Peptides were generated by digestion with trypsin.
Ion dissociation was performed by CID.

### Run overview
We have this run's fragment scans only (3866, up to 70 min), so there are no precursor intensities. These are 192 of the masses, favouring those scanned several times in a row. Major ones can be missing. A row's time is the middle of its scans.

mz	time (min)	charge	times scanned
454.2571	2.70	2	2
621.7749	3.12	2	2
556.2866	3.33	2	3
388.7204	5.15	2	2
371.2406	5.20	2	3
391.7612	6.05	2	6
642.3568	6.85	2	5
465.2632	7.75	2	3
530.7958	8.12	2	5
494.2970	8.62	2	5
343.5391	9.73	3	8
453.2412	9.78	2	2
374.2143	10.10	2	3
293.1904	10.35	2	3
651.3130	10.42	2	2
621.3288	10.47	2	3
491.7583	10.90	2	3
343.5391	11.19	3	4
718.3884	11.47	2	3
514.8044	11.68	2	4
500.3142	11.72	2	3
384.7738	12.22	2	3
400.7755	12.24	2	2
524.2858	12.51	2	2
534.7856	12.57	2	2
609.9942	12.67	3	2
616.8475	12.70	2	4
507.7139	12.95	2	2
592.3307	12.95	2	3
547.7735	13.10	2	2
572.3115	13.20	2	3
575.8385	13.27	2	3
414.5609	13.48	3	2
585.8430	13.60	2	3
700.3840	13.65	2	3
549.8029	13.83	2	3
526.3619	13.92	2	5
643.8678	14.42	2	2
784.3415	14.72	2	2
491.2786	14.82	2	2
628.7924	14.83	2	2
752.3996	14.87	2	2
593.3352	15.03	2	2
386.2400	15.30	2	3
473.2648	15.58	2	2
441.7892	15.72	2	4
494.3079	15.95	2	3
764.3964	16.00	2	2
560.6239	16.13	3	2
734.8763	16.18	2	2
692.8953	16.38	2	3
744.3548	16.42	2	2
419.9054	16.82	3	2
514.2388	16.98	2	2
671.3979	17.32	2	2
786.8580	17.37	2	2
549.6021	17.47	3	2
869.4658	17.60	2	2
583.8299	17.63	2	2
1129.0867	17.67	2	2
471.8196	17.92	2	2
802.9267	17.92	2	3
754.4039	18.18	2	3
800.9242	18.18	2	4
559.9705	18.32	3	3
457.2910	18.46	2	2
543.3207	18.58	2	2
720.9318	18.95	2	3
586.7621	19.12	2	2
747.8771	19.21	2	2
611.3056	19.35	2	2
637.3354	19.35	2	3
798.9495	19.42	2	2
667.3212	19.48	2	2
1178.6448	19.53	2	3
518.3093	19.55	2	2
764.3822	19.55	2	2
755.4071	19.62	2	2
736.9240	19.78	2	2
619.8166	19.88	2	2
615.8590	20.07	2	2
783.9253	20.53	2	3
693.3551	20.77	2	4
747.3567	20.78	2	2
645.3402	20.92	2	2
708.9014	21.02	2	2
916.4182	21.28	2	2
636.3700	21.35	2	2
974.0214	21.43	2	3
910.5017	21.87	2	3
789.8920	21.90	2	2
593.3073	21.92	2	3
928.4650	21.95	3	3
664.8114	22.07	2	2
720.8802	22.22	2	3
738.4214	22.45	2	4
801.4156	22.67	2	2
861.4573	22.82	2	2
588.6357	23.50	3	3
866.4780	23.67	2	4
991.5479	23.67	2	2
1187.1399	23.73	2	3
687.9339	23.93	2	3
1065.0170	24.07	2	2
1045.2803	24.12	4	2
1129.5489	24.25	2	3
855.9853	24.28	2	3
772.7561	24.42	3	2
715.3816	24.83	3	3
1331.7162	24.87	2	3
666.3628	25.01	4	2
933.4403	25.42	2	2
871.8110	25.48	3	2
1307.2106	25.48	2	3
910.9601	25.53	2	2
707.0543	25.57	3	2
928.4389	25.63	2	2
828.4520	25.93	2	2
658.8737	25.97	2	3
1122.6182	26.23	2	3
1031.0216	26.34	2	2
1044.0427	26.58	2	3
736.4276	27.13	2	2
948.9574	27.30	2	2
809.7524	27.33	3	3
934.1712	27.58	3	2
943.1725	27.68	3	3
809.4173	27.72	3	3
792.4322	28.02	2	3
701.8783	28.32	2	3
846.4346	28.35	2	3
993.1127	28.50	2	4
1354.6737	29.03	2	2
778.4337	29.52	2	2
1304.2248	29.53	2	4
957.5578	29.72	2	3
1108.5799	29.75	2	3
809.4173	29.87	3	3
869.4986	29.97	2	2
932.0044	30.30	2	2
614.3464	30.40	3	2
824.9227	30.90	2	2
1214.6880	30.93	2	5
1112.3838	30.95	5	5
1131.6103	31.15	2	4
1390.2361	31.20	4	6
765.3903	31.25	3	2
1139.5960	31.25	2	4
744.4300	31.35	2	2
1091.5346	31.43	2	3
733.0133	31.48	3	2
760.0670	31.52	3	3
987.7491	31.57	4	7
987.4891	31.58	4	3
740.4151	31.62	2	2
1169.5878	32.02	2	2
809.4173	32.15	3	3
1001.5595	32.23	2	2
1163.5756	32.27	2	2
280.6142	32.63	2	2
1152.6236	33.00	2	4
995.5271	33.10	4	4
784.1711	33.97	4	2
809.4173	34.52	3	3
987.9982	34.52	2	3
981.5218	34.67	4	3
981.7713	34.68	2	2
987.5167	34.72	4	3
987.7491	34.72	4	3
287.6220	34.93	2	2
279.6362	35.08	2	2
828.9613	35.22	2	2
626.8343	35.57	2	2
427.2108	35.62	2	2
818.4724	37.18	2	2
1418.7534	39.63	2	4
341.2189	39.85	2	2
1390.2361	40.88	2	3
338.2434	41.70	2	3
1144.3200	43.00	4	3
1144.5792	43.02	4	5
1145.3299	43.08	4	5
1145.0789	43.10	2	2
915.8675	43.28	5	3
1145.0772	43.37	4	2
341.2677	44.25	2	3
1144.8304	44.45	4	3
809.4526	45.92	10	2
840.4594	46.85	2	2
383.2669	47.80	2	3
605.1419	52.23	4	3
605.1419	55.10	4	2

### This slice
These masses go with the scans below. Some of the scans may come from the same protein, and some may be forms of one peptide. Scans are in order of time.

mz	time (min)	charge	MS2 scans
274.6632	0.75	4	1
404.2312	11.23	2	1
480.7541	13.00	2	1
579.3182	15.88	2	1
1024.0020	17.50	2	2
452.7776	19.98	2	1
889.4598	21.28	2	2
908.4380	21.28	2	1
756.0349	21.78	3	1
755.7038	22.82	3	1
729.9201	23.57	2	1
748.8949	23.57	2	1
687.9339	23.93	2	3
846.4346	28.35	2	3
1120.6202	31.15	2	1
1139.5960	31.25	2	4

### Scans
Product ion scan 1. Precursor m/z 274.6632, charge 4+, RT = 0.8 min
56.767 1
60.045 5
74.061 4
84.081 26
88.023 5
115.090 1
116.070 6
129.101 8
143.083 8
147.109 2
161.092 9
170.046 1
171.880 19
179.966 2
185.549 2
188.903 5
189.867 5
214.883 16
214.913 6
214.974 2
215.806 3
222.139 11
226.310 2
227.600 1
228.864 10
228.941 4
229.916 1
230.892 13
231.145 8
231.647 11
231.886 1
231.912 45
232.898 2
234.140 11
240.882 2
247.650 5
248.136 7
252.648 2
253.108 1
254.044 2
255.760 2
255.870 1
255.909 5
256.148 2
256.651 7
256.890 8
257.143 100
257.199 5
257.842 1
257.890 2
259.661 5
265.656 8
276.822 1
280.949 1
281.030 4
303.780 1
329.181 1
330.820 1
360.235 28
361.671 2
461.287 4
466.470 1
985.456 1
Leading candidate: no confident match

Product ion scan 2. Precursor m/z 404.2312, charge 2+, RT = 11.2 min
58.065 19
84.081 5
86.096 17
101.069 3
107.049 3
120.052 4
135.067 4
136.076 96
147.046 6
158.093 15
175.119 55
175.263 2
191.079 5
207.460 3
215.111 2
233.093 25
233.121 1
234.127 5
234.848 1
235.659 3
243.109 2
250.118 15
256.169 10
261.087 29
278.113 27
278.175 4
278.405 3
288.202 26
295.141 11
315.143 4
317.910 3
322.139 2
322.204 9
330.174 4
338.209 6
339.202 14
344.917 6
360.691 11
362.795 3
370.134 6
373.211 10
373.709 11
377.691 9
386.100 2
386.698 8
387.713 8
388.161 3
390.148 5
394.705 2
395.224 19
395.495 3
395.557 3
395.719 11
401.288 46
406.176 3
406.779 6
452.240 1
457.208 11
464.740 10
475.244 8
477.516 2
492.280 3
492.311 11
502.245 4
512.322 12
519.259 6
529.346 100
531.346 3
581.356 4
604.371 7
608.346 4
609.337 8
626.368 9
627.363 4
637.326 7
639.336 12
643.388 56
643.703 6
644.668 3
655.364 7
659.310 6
Leading candidate: no peptide assigned

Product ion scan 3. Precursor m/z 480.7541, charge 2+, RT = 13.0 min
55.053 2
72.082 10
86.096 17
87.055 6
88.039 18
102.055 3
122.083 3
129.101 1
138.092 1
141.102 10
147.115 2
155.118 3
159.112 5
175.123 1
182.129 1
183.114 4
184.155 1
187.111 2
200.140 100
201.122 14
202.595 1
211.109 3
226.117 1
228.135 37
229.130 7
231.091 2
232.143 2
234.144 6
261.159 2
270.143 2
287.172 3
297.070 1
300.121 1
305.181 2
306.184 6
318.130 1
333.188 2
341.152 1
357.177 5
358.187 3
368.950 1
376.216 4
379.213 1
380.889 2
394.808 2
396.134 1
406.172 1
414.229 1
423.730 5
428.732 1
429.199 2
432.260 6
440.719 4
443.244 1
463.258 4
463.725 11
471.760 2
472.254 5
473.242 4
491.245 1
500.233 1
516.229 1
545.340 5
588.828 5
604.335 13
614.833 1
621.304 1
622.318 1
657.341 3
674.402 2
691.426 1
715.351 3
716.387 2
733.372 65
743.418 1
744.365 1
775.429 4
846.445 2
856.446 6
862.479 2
Leading candidate: NIEDLAASK
Estimated confidence: high
Labelled peaks:
  200.140 a2
  733.372 y7
  228.135 b2
  88.039 imm. D
  86.096 imm. L/I
  604.335 y6
  87.055 a1
  234.144 y2
  357.177 b3
  423.730 y8²⁺
  376.216 y4
  715.351 y7-H2O
  287.172 y3-H2O
  358.187 y7-H2O²⁺
  211.109 b2-NH3
  102.055 imm. E
  429.199 int(EDLA)
  846.445 y8
  305.181 y3
  147.115 y1
  129.101 y1-H2O

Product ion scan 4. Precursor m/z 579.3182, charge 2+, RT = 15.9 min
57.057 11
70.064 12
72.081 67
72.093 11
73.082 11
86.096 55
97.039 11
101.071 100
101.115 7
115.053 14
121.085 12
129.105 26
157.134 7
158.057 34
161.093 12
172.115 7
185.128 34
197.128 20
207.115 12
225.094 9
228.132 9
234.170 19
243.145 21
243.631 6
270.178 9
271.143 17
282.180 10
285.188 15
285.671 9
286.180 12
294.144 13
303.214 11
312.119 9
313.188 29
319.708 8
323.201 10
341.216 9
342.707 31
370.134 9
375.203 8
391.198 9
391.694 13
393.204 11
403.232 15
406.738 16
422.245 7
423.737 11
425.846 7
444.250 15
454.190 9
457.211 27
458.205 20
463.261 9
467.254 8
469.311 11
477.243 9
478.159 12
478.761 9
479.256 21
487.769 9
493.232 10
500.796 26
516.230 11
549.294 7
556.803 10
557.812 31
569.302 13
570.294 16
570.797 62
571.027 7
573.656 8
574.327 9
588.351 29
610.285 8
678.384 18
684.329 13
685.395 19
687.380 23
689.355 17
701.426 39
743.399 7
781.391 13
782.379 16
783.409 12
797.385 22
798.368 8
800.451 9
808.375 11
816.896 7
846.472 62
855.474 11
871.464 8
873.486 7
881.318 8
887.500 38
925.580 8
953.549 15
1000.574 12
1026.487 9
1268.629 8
Leading candidate: (+43.01)-NIGELGVEKR
Estimated confidence: fairly high
Labelled peaks:
  72.081 imm. V
  570.797 prec-NH3²⁺
  86.096 imm. L/I
  701.426 y6
  887.500 y8
  158.057 b1
  342.707 y6-NH3²⁺
  588.351 y5
  457.211 b4
  500.796 y9²⁺
  243.145 a2
  271.143 b2
  570.294 b5
  406.738 y7-H2O²⁺
  444.250 y8²⁺
  1000.574 y9
  303.214 y2
  285.671 y5-H2O²⁺
  610.285 b6-NH3

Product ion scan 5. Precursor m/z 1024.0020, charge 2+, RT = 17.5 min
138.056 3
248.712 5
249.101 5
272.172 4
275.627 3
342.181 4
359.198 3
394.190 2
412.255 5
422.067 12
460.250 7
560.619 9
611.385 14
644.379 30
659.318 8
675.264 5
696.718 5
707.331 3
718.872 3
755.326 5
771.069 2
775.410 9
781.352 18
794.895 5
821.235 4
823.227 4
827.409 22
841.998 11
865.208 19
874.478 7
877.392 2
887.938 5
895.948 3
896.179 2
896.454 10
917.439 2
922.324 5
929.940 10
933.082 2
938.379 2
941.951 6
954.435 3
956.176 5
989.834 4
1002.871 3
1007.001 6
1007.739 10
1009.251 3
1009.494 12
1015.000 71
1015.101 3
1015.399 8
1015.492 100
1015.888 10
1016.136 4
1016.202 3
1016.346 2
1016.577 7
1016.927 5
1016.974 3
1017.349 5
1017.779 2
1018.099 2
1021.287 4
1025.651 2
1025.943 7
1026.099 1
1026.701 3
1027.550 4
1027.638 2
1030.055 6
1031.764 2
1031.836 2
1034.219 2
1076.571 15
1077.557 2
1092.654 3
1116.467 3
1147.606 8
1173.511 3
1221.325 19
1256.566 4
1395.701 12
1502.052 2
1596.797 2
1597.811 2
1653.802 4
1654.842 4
Leading candidate: QQHGPSHQAAMVMALTSPR
Estimated confidence: high
Labelled peaks:
  1015.492 prec-NH3²⁺
  1015.000 prec-H2O²⁺
  644.379 y6
  827.409 y16²⁺
  1076.571 y10
  1395.701 y13-NH3
  775.410 y7
  1147.606 y11
  460.250 y4
  874.478 y8
  755.326 b7-NH3
  272.172 y2
  1653.802 y16
  342.181 y3-NH3
  359.198 y3
  1173.511 b11
  954.435 b9-NH3
  895.948 y17²⁺
  1597.811 y15 isotope
  394.190 b3
  1596.797 y15

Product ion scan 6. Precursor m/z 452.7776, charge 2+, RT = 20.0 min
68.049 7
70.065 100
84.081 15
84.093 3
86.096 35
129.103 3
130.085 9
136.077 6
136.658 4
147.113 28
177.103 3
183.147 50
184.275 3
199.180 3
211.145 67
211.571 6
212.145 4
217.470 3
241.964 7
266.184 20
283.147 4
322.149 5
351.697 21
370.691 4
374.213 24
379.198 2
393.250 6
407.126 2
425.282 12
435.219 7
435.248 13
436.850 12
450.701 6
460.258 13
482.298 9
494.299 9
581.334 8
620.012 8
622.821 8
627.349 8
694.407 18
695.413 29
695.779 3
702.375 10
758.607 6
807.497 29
Leading candidate: PLLSAYIK
Estimated confidence: high
Labelled peaks:
  70.065 imm. P
  211.145 b2
  183.147 a2
  86.096 imm. L/I
  807.497 y7
  147.113 y1
  694.407 y6
  84.081 imm. K-NH3
  482.298 b5
  130.085 y1-NH3
  494.299 y4
  581.334 y5
  627.349 b6-H2O
  393.250 b4-H2O
  136.077 imm. Y
  129.103 y1-H2O

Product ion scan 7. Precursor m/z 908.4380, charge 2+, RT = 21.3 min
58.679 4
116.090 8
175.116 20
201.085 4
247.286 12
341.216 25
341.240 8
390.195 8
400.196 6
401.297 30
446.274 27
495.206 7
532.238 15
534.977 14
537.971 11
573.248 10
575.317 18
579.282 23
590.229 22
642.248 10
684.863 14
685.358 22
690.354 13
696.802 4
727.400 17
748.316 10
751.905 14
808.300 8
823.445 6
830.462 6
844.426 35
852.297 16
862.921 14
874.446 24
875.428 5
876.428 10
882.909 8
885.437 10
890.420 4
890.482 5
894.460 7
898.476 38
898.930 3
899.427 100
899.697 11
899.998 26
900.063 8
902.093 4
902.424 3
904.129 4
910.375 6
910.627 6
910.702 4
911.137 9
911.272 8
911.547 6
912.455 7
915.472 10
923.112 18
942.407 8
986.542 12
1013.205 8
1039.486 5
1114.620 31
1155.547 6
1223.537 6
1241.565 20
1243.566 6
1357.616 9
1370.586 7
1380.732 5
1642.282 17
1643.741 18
Leading candidate: EALQPIHDLADEAISR with a potassium ion in place of a proton (+37.956 Da) (unlocalised)
Estimated confidence: low
Labelled peaks:
  899.427 prec-H2O²⁺
  446.274 y4
  874.446 y8
  175.116 y1
  1241.565 b11
  575.317 y5
  690.354 y6
  1357.616 y12-NH3
  942.407 b8
  1370.586 b12
  1223.537 b11-H2O
  201.085 b2

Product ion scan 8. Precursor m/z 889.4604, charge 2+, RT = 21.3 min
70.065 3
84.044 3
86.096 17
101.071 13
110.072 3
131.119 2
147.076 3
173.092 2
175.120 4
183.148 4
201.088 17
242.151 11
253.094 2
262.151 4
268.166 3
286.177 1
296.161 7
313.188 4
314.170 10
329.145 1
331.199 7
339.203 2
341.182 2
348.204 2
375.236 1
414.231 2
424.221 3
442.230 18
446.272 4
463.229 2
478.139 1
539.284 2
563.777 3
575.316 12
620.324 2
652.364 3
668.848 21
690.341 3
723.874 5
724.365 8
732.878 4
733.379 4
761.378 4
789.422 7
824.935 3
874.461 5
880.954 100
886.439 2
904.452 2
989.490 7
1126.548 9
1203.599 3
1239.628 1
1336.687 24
Leading candidate: EALQPIHDLADEAISR
Estimated confidence: high
Labelled peaks:
  1336.687 y12
  668.848 y12²⁺
  442.230 b4
  201.088 b2
  86.096 imm. L/I
  101.071 imm. Q
  575.316 y5
  242.151 int(LQ)
  314.170 b3
  1126.548 y10
  724.365 y13-NH3²⁺
  989.490 y9
  296.161 b3-H2O
  789.422 b7
  874.461 y8
  723.874 y13-H2O²⁺
  313.188 int(ALQ)
  446.272 y4
  733.379 y13²⁺ isotope
  262.151 y2
  732.878 y13²⁺
  761.378 y7
  175.120 y1
  424.221 b4-H2O
  1203.599 b11
  563.777 y10²⁺
  84.044 imm. E-H2O
  690.341 y6
  70.065 imm. P
  824.935 y15²⁺
  652.364 b6
  110.072 imm. H
  904.452 b8
  539.284 b5
  414.231 a4
  620.324 y11²⁺
  339.203 int(LQP)
  886.439 b8-H2O
  173.092 a2
  253.094 int(HD)
  463.229 int(PIHD)
  348.204 int(PIH)
  375.236 y3
  286.177 a3
  1239.628 y11

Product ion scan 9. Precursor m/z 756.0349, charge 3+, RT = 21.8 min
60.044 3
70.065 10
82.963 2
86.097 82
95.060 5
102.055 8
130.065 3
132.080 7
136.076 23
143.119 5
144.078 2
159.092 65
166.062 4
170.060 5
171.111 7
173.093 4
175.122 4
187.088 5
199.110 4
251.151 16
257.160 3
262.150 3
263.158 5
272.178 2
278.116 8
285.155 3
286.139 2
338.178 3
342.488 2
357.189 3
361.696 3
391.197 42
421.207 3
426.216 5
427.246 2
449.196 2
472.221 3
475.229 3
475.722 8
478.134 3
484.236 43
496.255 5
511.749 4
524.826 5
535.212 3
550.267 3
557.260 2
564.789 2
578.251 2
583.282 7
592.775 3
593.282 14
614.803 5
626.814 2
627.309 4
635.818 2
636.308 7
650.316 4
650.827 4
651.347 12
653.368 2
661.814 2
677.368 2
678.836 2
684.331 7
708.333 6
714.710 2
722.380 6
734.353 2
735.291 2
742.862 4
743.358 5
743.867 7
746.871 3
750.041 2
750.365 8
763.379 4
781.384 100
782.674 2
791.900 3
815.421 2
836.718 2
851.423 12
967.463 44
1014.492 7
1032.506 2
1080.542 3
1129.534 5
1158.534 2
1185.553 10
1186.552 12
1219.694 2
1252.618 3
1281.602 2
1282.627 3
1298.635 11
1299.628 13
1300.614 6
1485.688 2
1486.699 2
Leading candidate: IHSIEAAEYN(+0.98)GIWPTSSFSR
Estimated confidence: fairly high
Labelled peaks:
  781.384 y7
  86.097 imm. L/I
  159.092 imm. W
  967.463 y8
  484.236 y8²⁺
  391.197 y7²⁺
  136.076 imm. Y
  251.151 b2
  1299.628 b12
  851.423 b8
  1186.552 b11
  651.347 b6
  70.065 imm. P
  750.365 prec-NH3³⁺
  102.055 imm. E
  475.722 y8-NH3²⁺
  1014.492 b9
  583.282 y5
  171.111 int(GI)
  684.331 y6
  722.380 b7
  708.333 y12²⁺
  496.255 y4
  426.216 b8²⁺
  1129.534 b10
  743.358 b13²⁺
  143.119 int(GI-CO)
  175.122 y1
  199.110 int(PT)
  650.316 b12²⁺
  763.379 y7-H2O
  1252.618 y11
  1080.542 y9
  475.229 y8-H2O²⁺
  262.150 y2
  361.696 b7²⁺
  338.178 b3
  60.044 imm. S
  472.221 int(N(+0.98)GIW)
  286.139 int(N(+0.98)GI)
  750.041 prec-H2O³⁺
  1486.699 b13 isotope
  1485.688 b13
  1281.602 b12-H2O
  734.353 b13-H2O²⁺

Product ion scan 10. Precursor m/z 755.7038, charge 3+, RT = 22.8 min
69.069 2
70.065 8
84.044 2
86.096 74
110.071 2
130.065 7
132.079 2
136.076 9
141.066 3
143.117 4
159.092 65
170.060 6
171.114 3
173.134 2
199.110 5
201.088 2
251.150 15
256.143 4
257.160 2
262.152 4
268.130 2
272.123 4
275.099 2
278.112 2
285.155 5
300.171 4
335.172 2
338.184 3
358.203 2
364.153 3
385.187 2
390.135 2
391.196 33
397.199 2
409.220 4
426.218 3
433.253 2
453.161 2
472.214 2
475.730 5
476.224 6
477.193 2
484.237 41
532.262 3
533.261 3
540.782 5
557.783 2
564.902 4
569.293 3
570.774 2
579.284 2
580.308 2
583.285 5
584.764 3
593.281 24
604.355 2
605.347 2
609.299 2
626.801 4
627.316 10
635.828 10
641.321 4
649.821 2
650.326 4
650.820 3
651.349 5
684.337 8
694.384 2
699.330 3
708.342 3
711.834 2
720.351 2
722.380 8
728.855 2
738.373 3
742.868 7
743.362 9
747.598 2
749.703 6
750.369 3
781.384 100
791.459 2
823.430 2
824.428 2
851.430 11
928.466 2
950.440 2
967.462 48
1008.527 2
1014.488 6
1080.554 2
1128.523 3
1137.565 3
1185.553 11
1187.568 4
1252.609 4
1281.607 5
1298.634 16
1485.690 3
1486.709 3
Compared with scan 9, this peptide measures about 0.99 Da lighter. Recurring here: that scan's y2, y5, y6, y7, y7²⁺, y8, y8²⁺ and y9. Moved by the same mass, divided by the ion's charge: that scan's b10 to 1128.523, b11 to 1185.553, b12 to 1298.634, b12²⁺ to 649.821, b13²⁺ to 742.868.
Leading candidate: IHSIEAAEYNGIWPTSSFSR
Estimated confidence: high
Labelled peaks:
  781.384 y7
  86.096 imm. L/I
  159.092 imm. W
  967.462 y8
  484.237 y8²⁺
  391.196 y7²⁺
  593.281 b11²⁺
  1298.634 b12
  251.150 b2
  851.430 b8
  1185.553 b11
  136.076 imm. Y
  70.065 imm. P
  722.380 b7
  684.337 y6
  742.868 b13²⁺
  1014.488 b9
  749.703 prec-H2O³⁺
  285.155 int(NGI)
  651.349 b6
  1281.607 b12-NH3
  540.782 y9²⁺
  199.110 int(PT)
  583.285 y5
  475.730 y8-NH3²⁺
  300.171 int(IW)
  641.321 b12-NH3²⁺
  143.117 int(GI-CO)
  409.220 y3
  272.123 int(EAA)
  262.152 y2
  699.330 y12-NH3²⁺
  364.153 int(AEY)
  171.114 int(GI)
  426.218 b8²⁺
  1128.523 b10
  584.764 b11-NH3²⁺
  569.293 y10²⁺
  1137.565 y10
  532.262 y9-NH3²⁺
  338.184 b3
  580.308 b5
  201.088 int(EA)
  110.071 imm. H
  433.253 b4-H2O
  649.821 b12²⁺
  1080.554 y9
  278.112 int(YN)
  950.440 y8-NH3
  84.044 imm. E-H2O
  823.430 a8
  385.187 int(WPT)
  694.384 a7

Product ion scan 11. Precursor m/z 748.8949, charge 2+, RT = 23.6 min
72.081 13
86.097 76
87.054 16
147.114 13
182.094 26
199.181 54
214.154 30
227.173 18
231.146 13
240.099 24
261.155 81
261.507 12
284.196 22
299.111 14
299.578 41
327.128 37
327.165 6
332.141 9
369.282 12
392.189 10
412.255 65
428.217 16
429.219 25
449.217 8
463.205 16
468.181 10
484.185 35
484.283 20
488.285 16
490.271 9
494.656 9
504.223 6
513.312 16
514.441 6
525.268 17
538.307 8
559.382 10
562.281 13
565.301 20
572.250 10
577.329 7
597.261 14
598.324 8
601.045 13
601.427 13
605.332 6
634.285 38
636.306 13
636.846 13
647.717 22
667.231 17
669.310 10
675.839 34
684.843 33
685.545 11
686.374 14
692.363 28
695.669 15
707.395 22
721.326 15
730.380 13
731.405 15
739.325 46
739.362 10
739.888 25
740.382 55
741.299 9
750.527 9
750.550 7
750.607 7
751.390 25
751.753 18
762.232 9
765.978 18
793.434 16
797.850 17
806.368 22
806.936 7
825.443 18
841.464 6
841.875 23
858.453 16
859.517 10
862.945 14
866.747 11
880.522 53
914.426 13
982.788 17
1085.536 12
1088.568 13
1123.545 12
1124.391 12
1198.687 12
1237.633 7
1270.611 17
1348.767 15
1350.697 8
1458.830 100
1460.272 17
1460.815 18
Leading candidate: ILGQEVAFININK and a calcium ion in place of two protons (+37.947 Da), position not fixed by the fragments
Estimated confidence: fairly high
Labelled peaks:
  261.155 y2
  86.097 imm. L/I
  412.255 b4
  740.382 prec-NH3²⁺
  199.181 a2
  692.363 y12²⁺
  739.888 prec-H2O²⁺
  284.196 b3
  227.173 b2
  1270.611 y11
  488.285 y4
  87.054 imm. N
  731.405 y6-NH3
  147.114 y1
  72.081 imm. V
  1123.545 b10
  1085.536 y9
  1350.697 b12

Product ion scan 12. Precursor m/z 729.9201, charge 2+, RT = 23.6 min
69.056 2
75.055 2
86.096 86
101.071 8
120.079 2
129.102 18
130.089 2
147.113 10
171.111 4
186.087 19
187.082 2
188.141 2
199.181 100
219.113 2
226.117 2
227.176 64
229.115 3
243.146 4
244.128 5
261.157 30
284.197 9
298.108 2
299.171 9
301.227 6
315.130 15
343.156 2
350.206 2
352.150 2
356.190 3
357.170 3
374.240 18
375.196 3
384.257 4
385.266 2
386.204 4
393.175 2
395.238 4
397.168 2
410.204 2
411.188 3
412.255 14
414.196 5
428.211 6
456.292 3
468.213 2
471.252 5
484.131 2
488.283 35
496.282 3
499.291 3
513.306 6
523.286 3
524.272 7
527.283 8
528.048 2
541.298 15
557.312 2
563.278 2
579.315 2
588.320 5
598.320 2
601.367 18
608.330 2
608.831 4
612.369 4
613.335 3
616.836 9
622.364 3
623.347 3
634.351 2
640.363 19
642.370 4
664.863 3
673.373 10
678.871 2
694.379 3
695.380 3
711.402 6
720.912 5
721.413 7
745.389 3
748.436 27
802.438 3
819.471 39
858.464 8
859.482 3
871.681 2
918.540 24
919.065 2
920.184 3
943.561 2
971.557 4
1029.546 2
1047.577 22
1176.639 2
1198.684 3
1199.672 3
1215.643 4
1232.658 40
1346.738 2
Compared with scan 11, the neutral mass is about 37.95 Da lighter. Shared peaks include scan 11's b2, b3, b4, y1, y2 and y4. Moved by the same mass, divided by the ion's charge: that scan's y9 to 1047.577, y11 to 1232.658, y12²⁺ to 673.373.
Leading candidate: ILGQEVAFININK
Estimated confidence: high
Labelled peaks:
  199.181 a2
  86.096 imm. L/I
  227.176 b2
  1232.658 y11
  819.471 y7
  488.283 y4
  261.157 y2
  748.436 y6
  918.540 y8
  1047.577 y9
  640.363 b6
  186.087 int(GQ)
  129.102 y1-H2O
  374.240 y3
  601.367 y5
  315.130 int(GQE)
  541.298 b5
  412.255 b4
  147.113 y1
  673.373 y12²⁺
  284.197 b3
  616.836 y11²⁺
  299.171 int(LGQ)
  858.464 b8
  101.071 imm. Q
  721.413 prec-H2O²⁺ isotope
  524.272 b5-NH3
  711.402 b7
  513.306 a5
  428.211 int(LGQE)
  720.912 prec-H2O²⁺
  414.196 int(GQEV)
  588.320 y10²⁺
  471.252 y4-NH3
  244.128 y2-NH3
  612.369 a6
  243.146 y2-H2O
  971.557 b9
  1215.643 y11-NH3
  523.286 b5-H2O
  664.863 y12-NH3²⁺
  1198.684 b11
  694.379 b7-NH3
  802.438 y7-NH3
  120.079 imm. F
  219.113 int(AF)
  579.315 y10-H2O²⁺
  943.561 a9

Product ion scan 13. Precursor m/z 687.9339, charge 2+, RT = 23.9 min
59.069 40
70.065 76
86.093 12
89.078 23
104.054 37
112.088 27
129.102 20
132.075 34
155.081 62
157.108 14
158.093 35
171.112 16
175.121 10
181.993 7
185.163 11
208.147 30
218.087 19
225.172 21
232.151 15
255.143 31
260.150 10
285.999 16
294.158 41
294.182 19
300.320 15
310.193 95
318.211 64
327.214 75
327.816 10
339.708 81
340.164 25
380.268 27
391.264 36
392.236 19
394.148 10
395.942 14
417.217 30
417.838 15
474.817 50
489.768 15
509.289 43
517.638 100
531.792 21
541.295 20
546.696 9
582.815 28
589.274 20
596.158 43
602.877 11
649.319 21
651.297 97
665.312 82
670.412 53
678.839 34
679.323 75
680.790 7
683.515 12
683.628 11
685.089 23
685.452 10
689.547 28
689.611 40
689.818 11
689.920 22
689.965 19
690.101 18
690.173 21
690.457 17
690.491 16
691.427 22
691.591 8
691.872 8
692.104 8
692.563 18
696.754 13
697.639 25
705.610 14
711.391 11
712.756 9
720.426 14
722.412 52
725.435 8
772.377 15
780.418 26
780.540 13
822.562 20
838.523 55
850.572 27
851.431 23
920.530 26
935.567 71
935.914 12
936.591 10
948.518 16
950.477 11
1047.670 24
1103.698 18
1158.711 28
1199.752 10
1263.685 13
Leading candidate: AVRLPLSLPVGPR
Estimated confidence: high
Labelled peaks:
  310.193 b3-NH3
  70.065 imm. P
  327.214 b3
  935.567 y9
  838.523 y8
  158.093 y1-NH3
  255.143 y2-NH3
  112.088 imm. R-NH3
  1103.698 b11
  171.112 b2
  157.108 y1-H2O
  602.877 y11²⁺
  175.121 y1
  725.435 y7

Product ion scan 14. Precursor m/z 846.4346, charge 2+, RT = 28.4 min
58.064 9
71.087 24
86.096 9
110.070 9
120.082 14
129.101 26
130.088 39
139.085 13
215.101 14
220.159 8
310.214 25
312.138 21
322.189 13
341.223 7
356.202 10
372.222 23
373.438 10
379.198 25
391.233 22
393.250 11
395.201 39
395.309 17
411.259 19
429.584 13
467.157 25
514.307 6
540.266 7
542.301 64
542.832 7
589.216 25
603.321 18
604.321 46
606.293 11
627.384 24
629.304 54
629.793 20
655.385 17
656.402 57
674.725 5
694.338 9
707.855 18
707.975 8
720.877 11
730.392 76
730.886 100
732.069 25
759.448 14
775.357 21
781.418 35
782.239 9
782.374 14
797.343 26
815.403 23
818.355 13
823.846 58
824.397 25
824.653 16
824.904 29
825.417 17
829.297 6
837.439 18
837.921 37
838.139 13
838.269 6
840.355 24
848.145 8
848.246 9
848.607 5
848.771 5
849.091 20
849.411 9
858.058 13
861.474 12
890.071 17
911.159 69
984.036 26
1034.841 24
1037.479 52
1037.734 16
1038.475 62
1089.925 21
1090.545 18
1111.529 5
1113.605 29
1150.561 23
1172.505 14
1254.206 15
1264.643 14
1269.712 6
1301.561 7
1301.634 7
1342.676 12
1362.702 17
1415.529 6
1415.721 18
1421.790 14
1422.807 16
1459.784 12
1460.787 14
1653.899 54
Leading candidate: MTPVLLPEAVPDIMK and a potassium ion in place of a proton (+37.956 Da), position not fixed by the fragments
Estimated confidence: low
Labelled peaks:
  730.392 y13²⁺
  542.301 b5
  1038.475 y9 isotope
  1037.479 y9
  130.088 y1-NH3
  837.921 prec-NH3²⁺
  129.101 y1-H2O
  310.214 int(PVL)
  1150.561 y10
  391.233 y3
  312.138 b3-H2O
  411.259 int(TPVL)
  837.439 prec-H2O²⁺
  603.321 y5
  1362.702 y12
  655.385 b6
  1460.787 y13 isotope
  1459.784 y13
  86.096 imm. L/I
  1301.634 b12
  514.307 a5

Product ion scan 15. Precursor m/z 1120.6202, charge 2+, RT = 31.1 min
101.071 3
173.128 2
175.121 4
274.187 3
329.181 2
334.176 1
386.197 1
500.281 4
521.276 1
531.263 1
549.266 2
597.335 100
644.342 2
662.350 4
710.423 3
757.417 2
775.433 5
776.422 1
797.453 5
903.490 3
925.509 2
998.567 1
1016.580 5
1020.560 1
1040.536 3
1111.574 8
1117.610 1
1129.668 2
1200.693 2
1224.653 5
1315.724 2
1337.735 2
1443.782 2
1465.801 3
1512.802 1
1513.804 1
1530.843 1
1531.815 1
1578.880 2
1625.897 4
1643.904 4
Leading candidate: TVQGYLIQILADQSLPPEVR
Estimated confidence: high
Labelled peaks:
  597.335 y5
  1111.574 y10
  1016.580 b9
  1224.653 y11
  797.453 y7
  775.433 b7
  1625.897 b15-H2O
  175.121 y1
  500.281 y4
  662.350 b6
  1643.904 b15
  1040.536 y9
  274.187 y2
  1465.801 y13
  903.490 b8
  710.423 y6
  101.071 imm. Q
  1200.693 b11
  757.417 b7-H2O
  925.509 y8
  1443.782 b13
  1578.880 y14
  1337.735 y12
  1129.668 b10
  644.342 b6-H2O
  329.181 b3
  1315.724 b12
  549.266 b5
  173.128 a2
  386.197 b4
  1513.804 b14-NH3
  334.176 int(GYL)
  1020.560 y18²⁺
  1512.802 b14-H2O
  998.567 b9-H2O

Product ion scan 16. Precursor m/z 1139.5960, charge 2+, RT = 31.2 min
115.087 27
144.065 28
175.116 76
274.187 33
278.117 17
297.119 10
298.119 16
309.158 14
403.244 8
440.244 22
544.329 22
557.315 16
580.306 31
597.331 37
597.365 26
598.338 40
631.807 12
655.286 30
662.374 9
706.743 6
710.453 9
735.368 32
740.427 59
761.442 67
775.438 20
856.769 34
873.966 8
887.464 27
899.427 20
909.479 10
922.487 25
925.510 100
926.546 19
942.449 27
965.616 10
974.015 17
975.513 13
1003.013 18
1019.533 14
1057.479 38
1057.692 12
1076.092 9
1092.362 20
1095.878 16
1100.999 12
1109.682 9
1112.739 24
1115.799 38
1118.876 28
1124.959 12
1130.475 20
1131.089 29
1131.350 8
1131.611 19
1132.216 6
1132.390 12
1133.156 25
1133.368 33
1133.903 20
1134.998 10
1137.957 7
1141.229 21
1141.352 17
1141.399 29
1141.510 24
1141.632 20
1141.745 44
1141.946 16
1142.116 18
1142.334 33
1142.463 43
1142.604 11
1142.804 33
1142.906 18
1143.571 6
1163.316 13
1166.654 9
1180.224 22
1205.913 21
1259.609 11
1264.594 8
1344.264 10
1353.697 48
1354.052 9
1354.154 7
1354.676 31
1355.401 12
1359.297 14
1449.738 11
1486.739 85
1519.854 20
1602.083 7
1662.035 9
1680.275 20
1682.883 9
Leading candidate: none found

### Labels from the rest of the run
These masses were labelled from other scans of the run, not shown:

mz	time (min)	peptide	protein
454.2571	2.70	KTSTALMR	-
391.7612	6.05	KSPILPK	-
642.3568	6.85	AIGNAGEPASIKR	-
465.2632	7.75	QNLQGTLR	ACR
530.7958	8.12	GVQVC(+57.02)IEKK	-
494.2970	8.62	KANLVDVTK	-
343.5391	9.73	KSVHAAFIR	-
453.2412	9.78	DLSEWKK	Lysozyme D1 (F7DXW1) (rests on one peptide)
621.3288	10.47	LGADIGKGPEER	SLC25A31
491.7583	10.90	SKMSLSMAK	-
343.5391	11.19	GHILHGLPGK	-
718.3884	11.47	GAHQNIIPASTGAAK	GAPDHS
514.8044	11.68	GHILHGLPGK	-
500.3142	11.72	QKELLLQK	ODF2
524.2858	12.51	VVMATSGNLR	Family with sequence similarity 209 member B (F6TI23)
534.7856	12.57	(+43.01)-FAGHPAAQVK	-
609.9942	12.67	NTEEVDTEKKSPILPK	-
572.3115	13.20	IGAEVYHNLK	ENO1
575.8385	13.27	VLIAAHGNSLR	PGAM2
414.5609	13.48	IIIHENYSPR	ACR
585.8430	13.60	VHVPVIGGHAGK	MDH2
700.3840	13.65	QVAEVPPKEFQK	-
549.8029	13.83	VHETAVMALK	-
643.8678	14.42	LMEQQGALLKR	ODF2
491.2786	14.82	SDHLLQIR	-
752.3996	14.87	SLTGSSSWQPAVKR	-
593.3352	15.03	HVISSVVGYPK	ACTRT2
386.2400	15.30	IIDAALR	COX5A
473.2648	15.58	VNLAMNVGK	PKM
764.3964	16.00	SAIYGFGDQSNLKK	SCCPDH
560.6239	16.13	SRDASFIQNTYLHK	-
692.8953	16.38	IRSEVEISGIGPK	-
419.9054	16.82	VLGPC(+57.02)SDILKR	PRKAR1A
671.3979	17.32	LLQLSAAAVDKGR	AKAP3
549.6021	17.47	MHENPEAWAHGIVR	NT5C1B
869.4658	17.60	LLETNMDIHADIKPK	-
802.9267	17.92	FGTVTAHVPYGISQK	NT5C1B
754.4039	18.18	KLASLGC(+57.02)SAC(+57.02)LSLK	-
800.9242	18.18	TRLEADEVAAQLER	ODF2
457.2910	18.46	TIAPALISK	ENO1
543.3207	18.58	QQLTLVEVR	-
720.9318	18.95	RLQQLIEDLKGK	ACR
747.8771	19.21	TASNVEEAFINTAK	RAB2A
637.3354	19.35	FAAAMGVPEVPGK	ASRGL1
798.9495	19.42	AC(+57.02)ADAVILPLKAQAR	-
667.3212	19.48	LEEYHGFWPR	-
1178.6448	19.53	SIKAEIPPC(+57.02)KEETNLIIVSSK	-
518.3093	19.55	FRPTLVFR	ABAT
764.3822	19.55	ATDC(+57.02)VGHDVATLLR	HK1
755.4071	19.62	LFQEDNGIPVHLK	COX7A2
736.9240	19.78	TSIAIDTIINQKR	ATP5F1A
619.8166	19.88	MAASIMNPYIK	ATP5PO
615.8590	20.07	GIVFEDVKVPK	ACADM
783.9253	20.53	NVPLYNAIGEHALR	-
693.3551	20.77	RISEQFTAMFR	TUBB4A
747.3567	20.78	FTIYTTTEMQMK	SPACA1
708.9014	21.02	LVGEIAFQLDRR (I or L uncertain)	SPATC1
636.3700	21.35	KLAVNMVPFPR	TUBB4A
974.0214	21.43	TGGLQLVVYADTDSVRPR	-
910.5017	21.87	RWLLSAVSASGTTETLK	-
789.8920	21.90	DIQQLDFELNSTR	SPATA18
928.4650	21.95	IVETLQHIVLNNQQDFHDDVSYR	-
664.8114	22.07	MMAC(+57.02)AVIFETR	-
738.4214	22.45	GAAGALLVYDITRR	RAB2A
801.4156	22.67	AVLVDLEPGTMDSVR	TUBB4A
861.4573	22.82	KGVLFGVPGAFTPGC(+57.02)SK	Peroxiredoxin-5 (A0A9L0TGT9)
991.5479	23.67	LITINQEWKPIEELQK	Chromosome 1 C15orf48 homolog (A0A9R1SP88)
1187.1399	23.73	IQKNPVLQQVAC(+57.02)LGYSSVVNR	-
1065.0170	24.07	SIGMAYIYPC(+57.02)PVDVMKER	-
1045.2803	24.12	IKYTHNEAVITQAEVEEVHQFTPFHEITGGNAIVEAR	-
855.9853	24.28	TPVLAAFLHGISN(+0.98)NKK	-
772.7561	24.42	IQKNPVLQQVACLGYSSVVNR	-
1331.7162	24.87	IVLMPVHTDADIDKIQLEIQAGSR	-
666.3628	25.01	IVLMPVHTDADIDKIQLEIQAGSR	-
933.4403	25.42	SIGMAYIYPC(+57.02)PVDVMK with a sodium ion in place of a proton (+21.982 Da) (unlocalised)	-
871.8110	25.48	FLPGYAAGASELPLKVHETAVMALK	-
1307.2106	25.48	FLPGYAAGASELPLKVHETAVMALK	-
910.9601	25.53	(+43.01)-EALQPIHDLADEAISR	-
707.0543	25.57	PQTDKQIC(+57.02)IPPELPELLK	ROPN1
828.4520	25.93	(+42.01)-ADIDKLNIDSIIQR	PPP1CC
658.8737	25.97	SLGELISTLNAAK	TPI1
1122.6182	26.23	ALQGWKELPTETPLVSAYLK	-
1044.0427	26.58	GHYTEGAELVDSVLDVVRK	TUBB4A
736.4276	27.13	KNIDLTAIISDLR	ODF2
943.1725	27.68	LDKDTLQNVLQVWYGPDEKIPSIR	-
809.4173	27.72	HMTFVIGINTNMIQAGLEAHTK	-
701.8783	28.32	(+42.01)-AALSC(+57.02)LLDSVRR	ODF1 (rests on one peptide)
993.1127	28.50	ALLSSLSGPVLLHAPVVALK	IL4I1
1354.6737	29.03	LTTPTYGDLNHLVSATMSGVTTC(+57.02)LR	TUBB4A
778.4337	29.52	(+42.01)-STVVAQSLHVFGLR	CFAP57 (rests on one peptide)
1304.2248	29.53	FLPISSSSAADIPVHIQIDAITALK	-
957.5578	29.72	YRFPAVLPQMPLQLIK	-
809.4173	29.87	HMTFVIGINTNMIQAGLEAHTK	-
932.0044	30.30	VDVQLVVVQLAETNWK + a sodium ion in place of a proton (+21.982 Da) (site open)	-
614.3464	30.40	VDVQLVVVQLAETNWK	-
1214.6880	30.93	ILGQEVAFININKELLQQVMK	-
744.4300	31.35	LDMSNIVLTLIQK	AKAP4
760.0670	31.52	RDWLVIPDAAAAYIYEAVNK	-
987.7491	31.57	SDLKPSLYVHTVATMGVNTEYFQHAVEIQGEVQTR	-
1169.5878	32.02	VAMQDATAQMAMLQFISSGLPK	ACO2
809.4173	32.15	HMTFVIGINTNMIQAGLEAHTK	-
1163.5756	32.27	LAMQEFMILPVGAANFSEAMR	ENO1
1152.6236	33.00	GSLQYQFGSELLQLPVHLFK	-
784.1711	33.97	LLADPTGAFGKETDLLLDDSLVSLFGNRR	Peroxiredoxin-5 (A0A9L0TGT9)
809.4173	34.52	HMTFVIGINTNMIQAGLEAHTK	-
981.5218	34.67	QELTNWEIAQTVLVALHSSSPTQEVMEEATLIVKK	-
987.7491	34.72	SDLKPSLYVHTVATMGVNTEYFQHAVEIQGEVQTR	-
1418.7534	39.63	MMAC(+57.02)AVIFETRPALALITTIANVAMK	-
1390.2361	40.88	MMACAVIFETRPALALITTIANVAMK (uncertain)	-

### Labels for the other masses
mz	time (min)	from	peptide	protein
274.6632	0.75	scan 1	unknown	-
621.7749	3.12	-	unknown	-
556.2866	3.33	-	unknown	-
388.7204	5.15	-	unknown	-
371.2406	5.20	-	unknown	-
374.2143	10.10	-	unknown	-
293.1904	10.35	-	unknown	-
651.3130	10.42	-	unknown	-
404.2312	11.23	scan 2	unknown	-
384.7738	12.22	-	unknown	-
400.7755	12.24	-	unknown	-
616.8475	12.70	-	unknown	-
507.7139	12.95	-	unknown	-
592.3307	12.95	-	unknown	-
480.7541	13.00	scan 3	NIEDLAASK	-
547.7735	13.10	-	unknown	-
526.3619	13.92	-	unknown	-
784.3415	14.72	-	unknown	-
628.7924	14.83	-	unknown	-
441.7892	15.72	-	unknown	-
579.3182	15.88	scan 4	(+43.01)-NIGELGVEKR	-
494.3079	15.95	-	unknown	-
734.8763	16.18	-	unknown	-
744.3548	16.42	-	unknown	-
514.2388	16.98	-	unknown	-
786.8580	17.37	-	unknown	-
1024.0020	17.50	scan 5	QQHGPSHQAAMVMALTSPR	-
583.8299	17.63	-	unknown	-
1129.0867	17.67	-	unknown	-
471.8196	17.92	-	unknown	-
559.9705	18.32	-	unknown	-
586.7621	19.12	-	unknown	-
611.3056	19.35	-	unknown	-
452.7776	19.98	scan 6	PLLSAYIK	-
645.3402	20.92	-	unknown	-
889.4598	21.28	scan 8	EALQPIHDLADEAISR	-
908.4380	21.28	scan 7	EALQPIHDLADEAISR plus a potassium ion in place of a proton (+37.956 Da), site not determined (only a guess)	-
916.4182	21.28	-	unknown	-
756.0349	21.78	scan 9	IHSIEAAEYN(+0.98)GIWPTSSFSR	-
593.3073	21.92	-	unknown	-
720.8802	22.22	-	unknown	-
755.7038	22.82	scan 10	IHSIEAAEYNGIWPTSSFSR	-
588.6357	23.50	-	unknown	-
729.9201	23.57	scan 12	ILGQEVAFININK	-
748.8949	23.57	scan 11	ILGQEVAFININK and a calcium ion in place of two protons (+37.947 Da), position not fixed by the fragments	-
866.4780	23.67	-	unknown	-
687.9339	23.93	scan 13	AVRLPLSLPVGPR	-
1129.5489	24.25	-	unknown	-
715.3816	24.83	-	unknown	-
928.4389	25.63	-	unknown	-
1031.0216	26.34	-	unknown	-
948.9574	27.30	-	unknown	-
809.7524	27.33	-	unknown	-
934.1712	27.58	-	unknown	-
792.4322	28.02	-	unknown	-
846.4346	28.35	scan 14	MTPVLLPEAVPDIMK and a potassium ion in place of a proton (+37.956 Da), position not fixed by the fragments (only a guess)	-
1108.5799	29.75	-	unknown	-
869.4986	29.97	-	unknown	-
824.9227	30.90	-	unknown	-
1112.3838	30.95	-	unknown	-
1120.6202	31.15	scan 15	TVQGYLIQILADQSLPPEVR	-
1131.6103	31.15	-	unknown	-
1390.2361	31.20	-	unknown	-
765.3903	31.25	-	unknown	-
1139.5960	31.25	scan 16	unknown	-
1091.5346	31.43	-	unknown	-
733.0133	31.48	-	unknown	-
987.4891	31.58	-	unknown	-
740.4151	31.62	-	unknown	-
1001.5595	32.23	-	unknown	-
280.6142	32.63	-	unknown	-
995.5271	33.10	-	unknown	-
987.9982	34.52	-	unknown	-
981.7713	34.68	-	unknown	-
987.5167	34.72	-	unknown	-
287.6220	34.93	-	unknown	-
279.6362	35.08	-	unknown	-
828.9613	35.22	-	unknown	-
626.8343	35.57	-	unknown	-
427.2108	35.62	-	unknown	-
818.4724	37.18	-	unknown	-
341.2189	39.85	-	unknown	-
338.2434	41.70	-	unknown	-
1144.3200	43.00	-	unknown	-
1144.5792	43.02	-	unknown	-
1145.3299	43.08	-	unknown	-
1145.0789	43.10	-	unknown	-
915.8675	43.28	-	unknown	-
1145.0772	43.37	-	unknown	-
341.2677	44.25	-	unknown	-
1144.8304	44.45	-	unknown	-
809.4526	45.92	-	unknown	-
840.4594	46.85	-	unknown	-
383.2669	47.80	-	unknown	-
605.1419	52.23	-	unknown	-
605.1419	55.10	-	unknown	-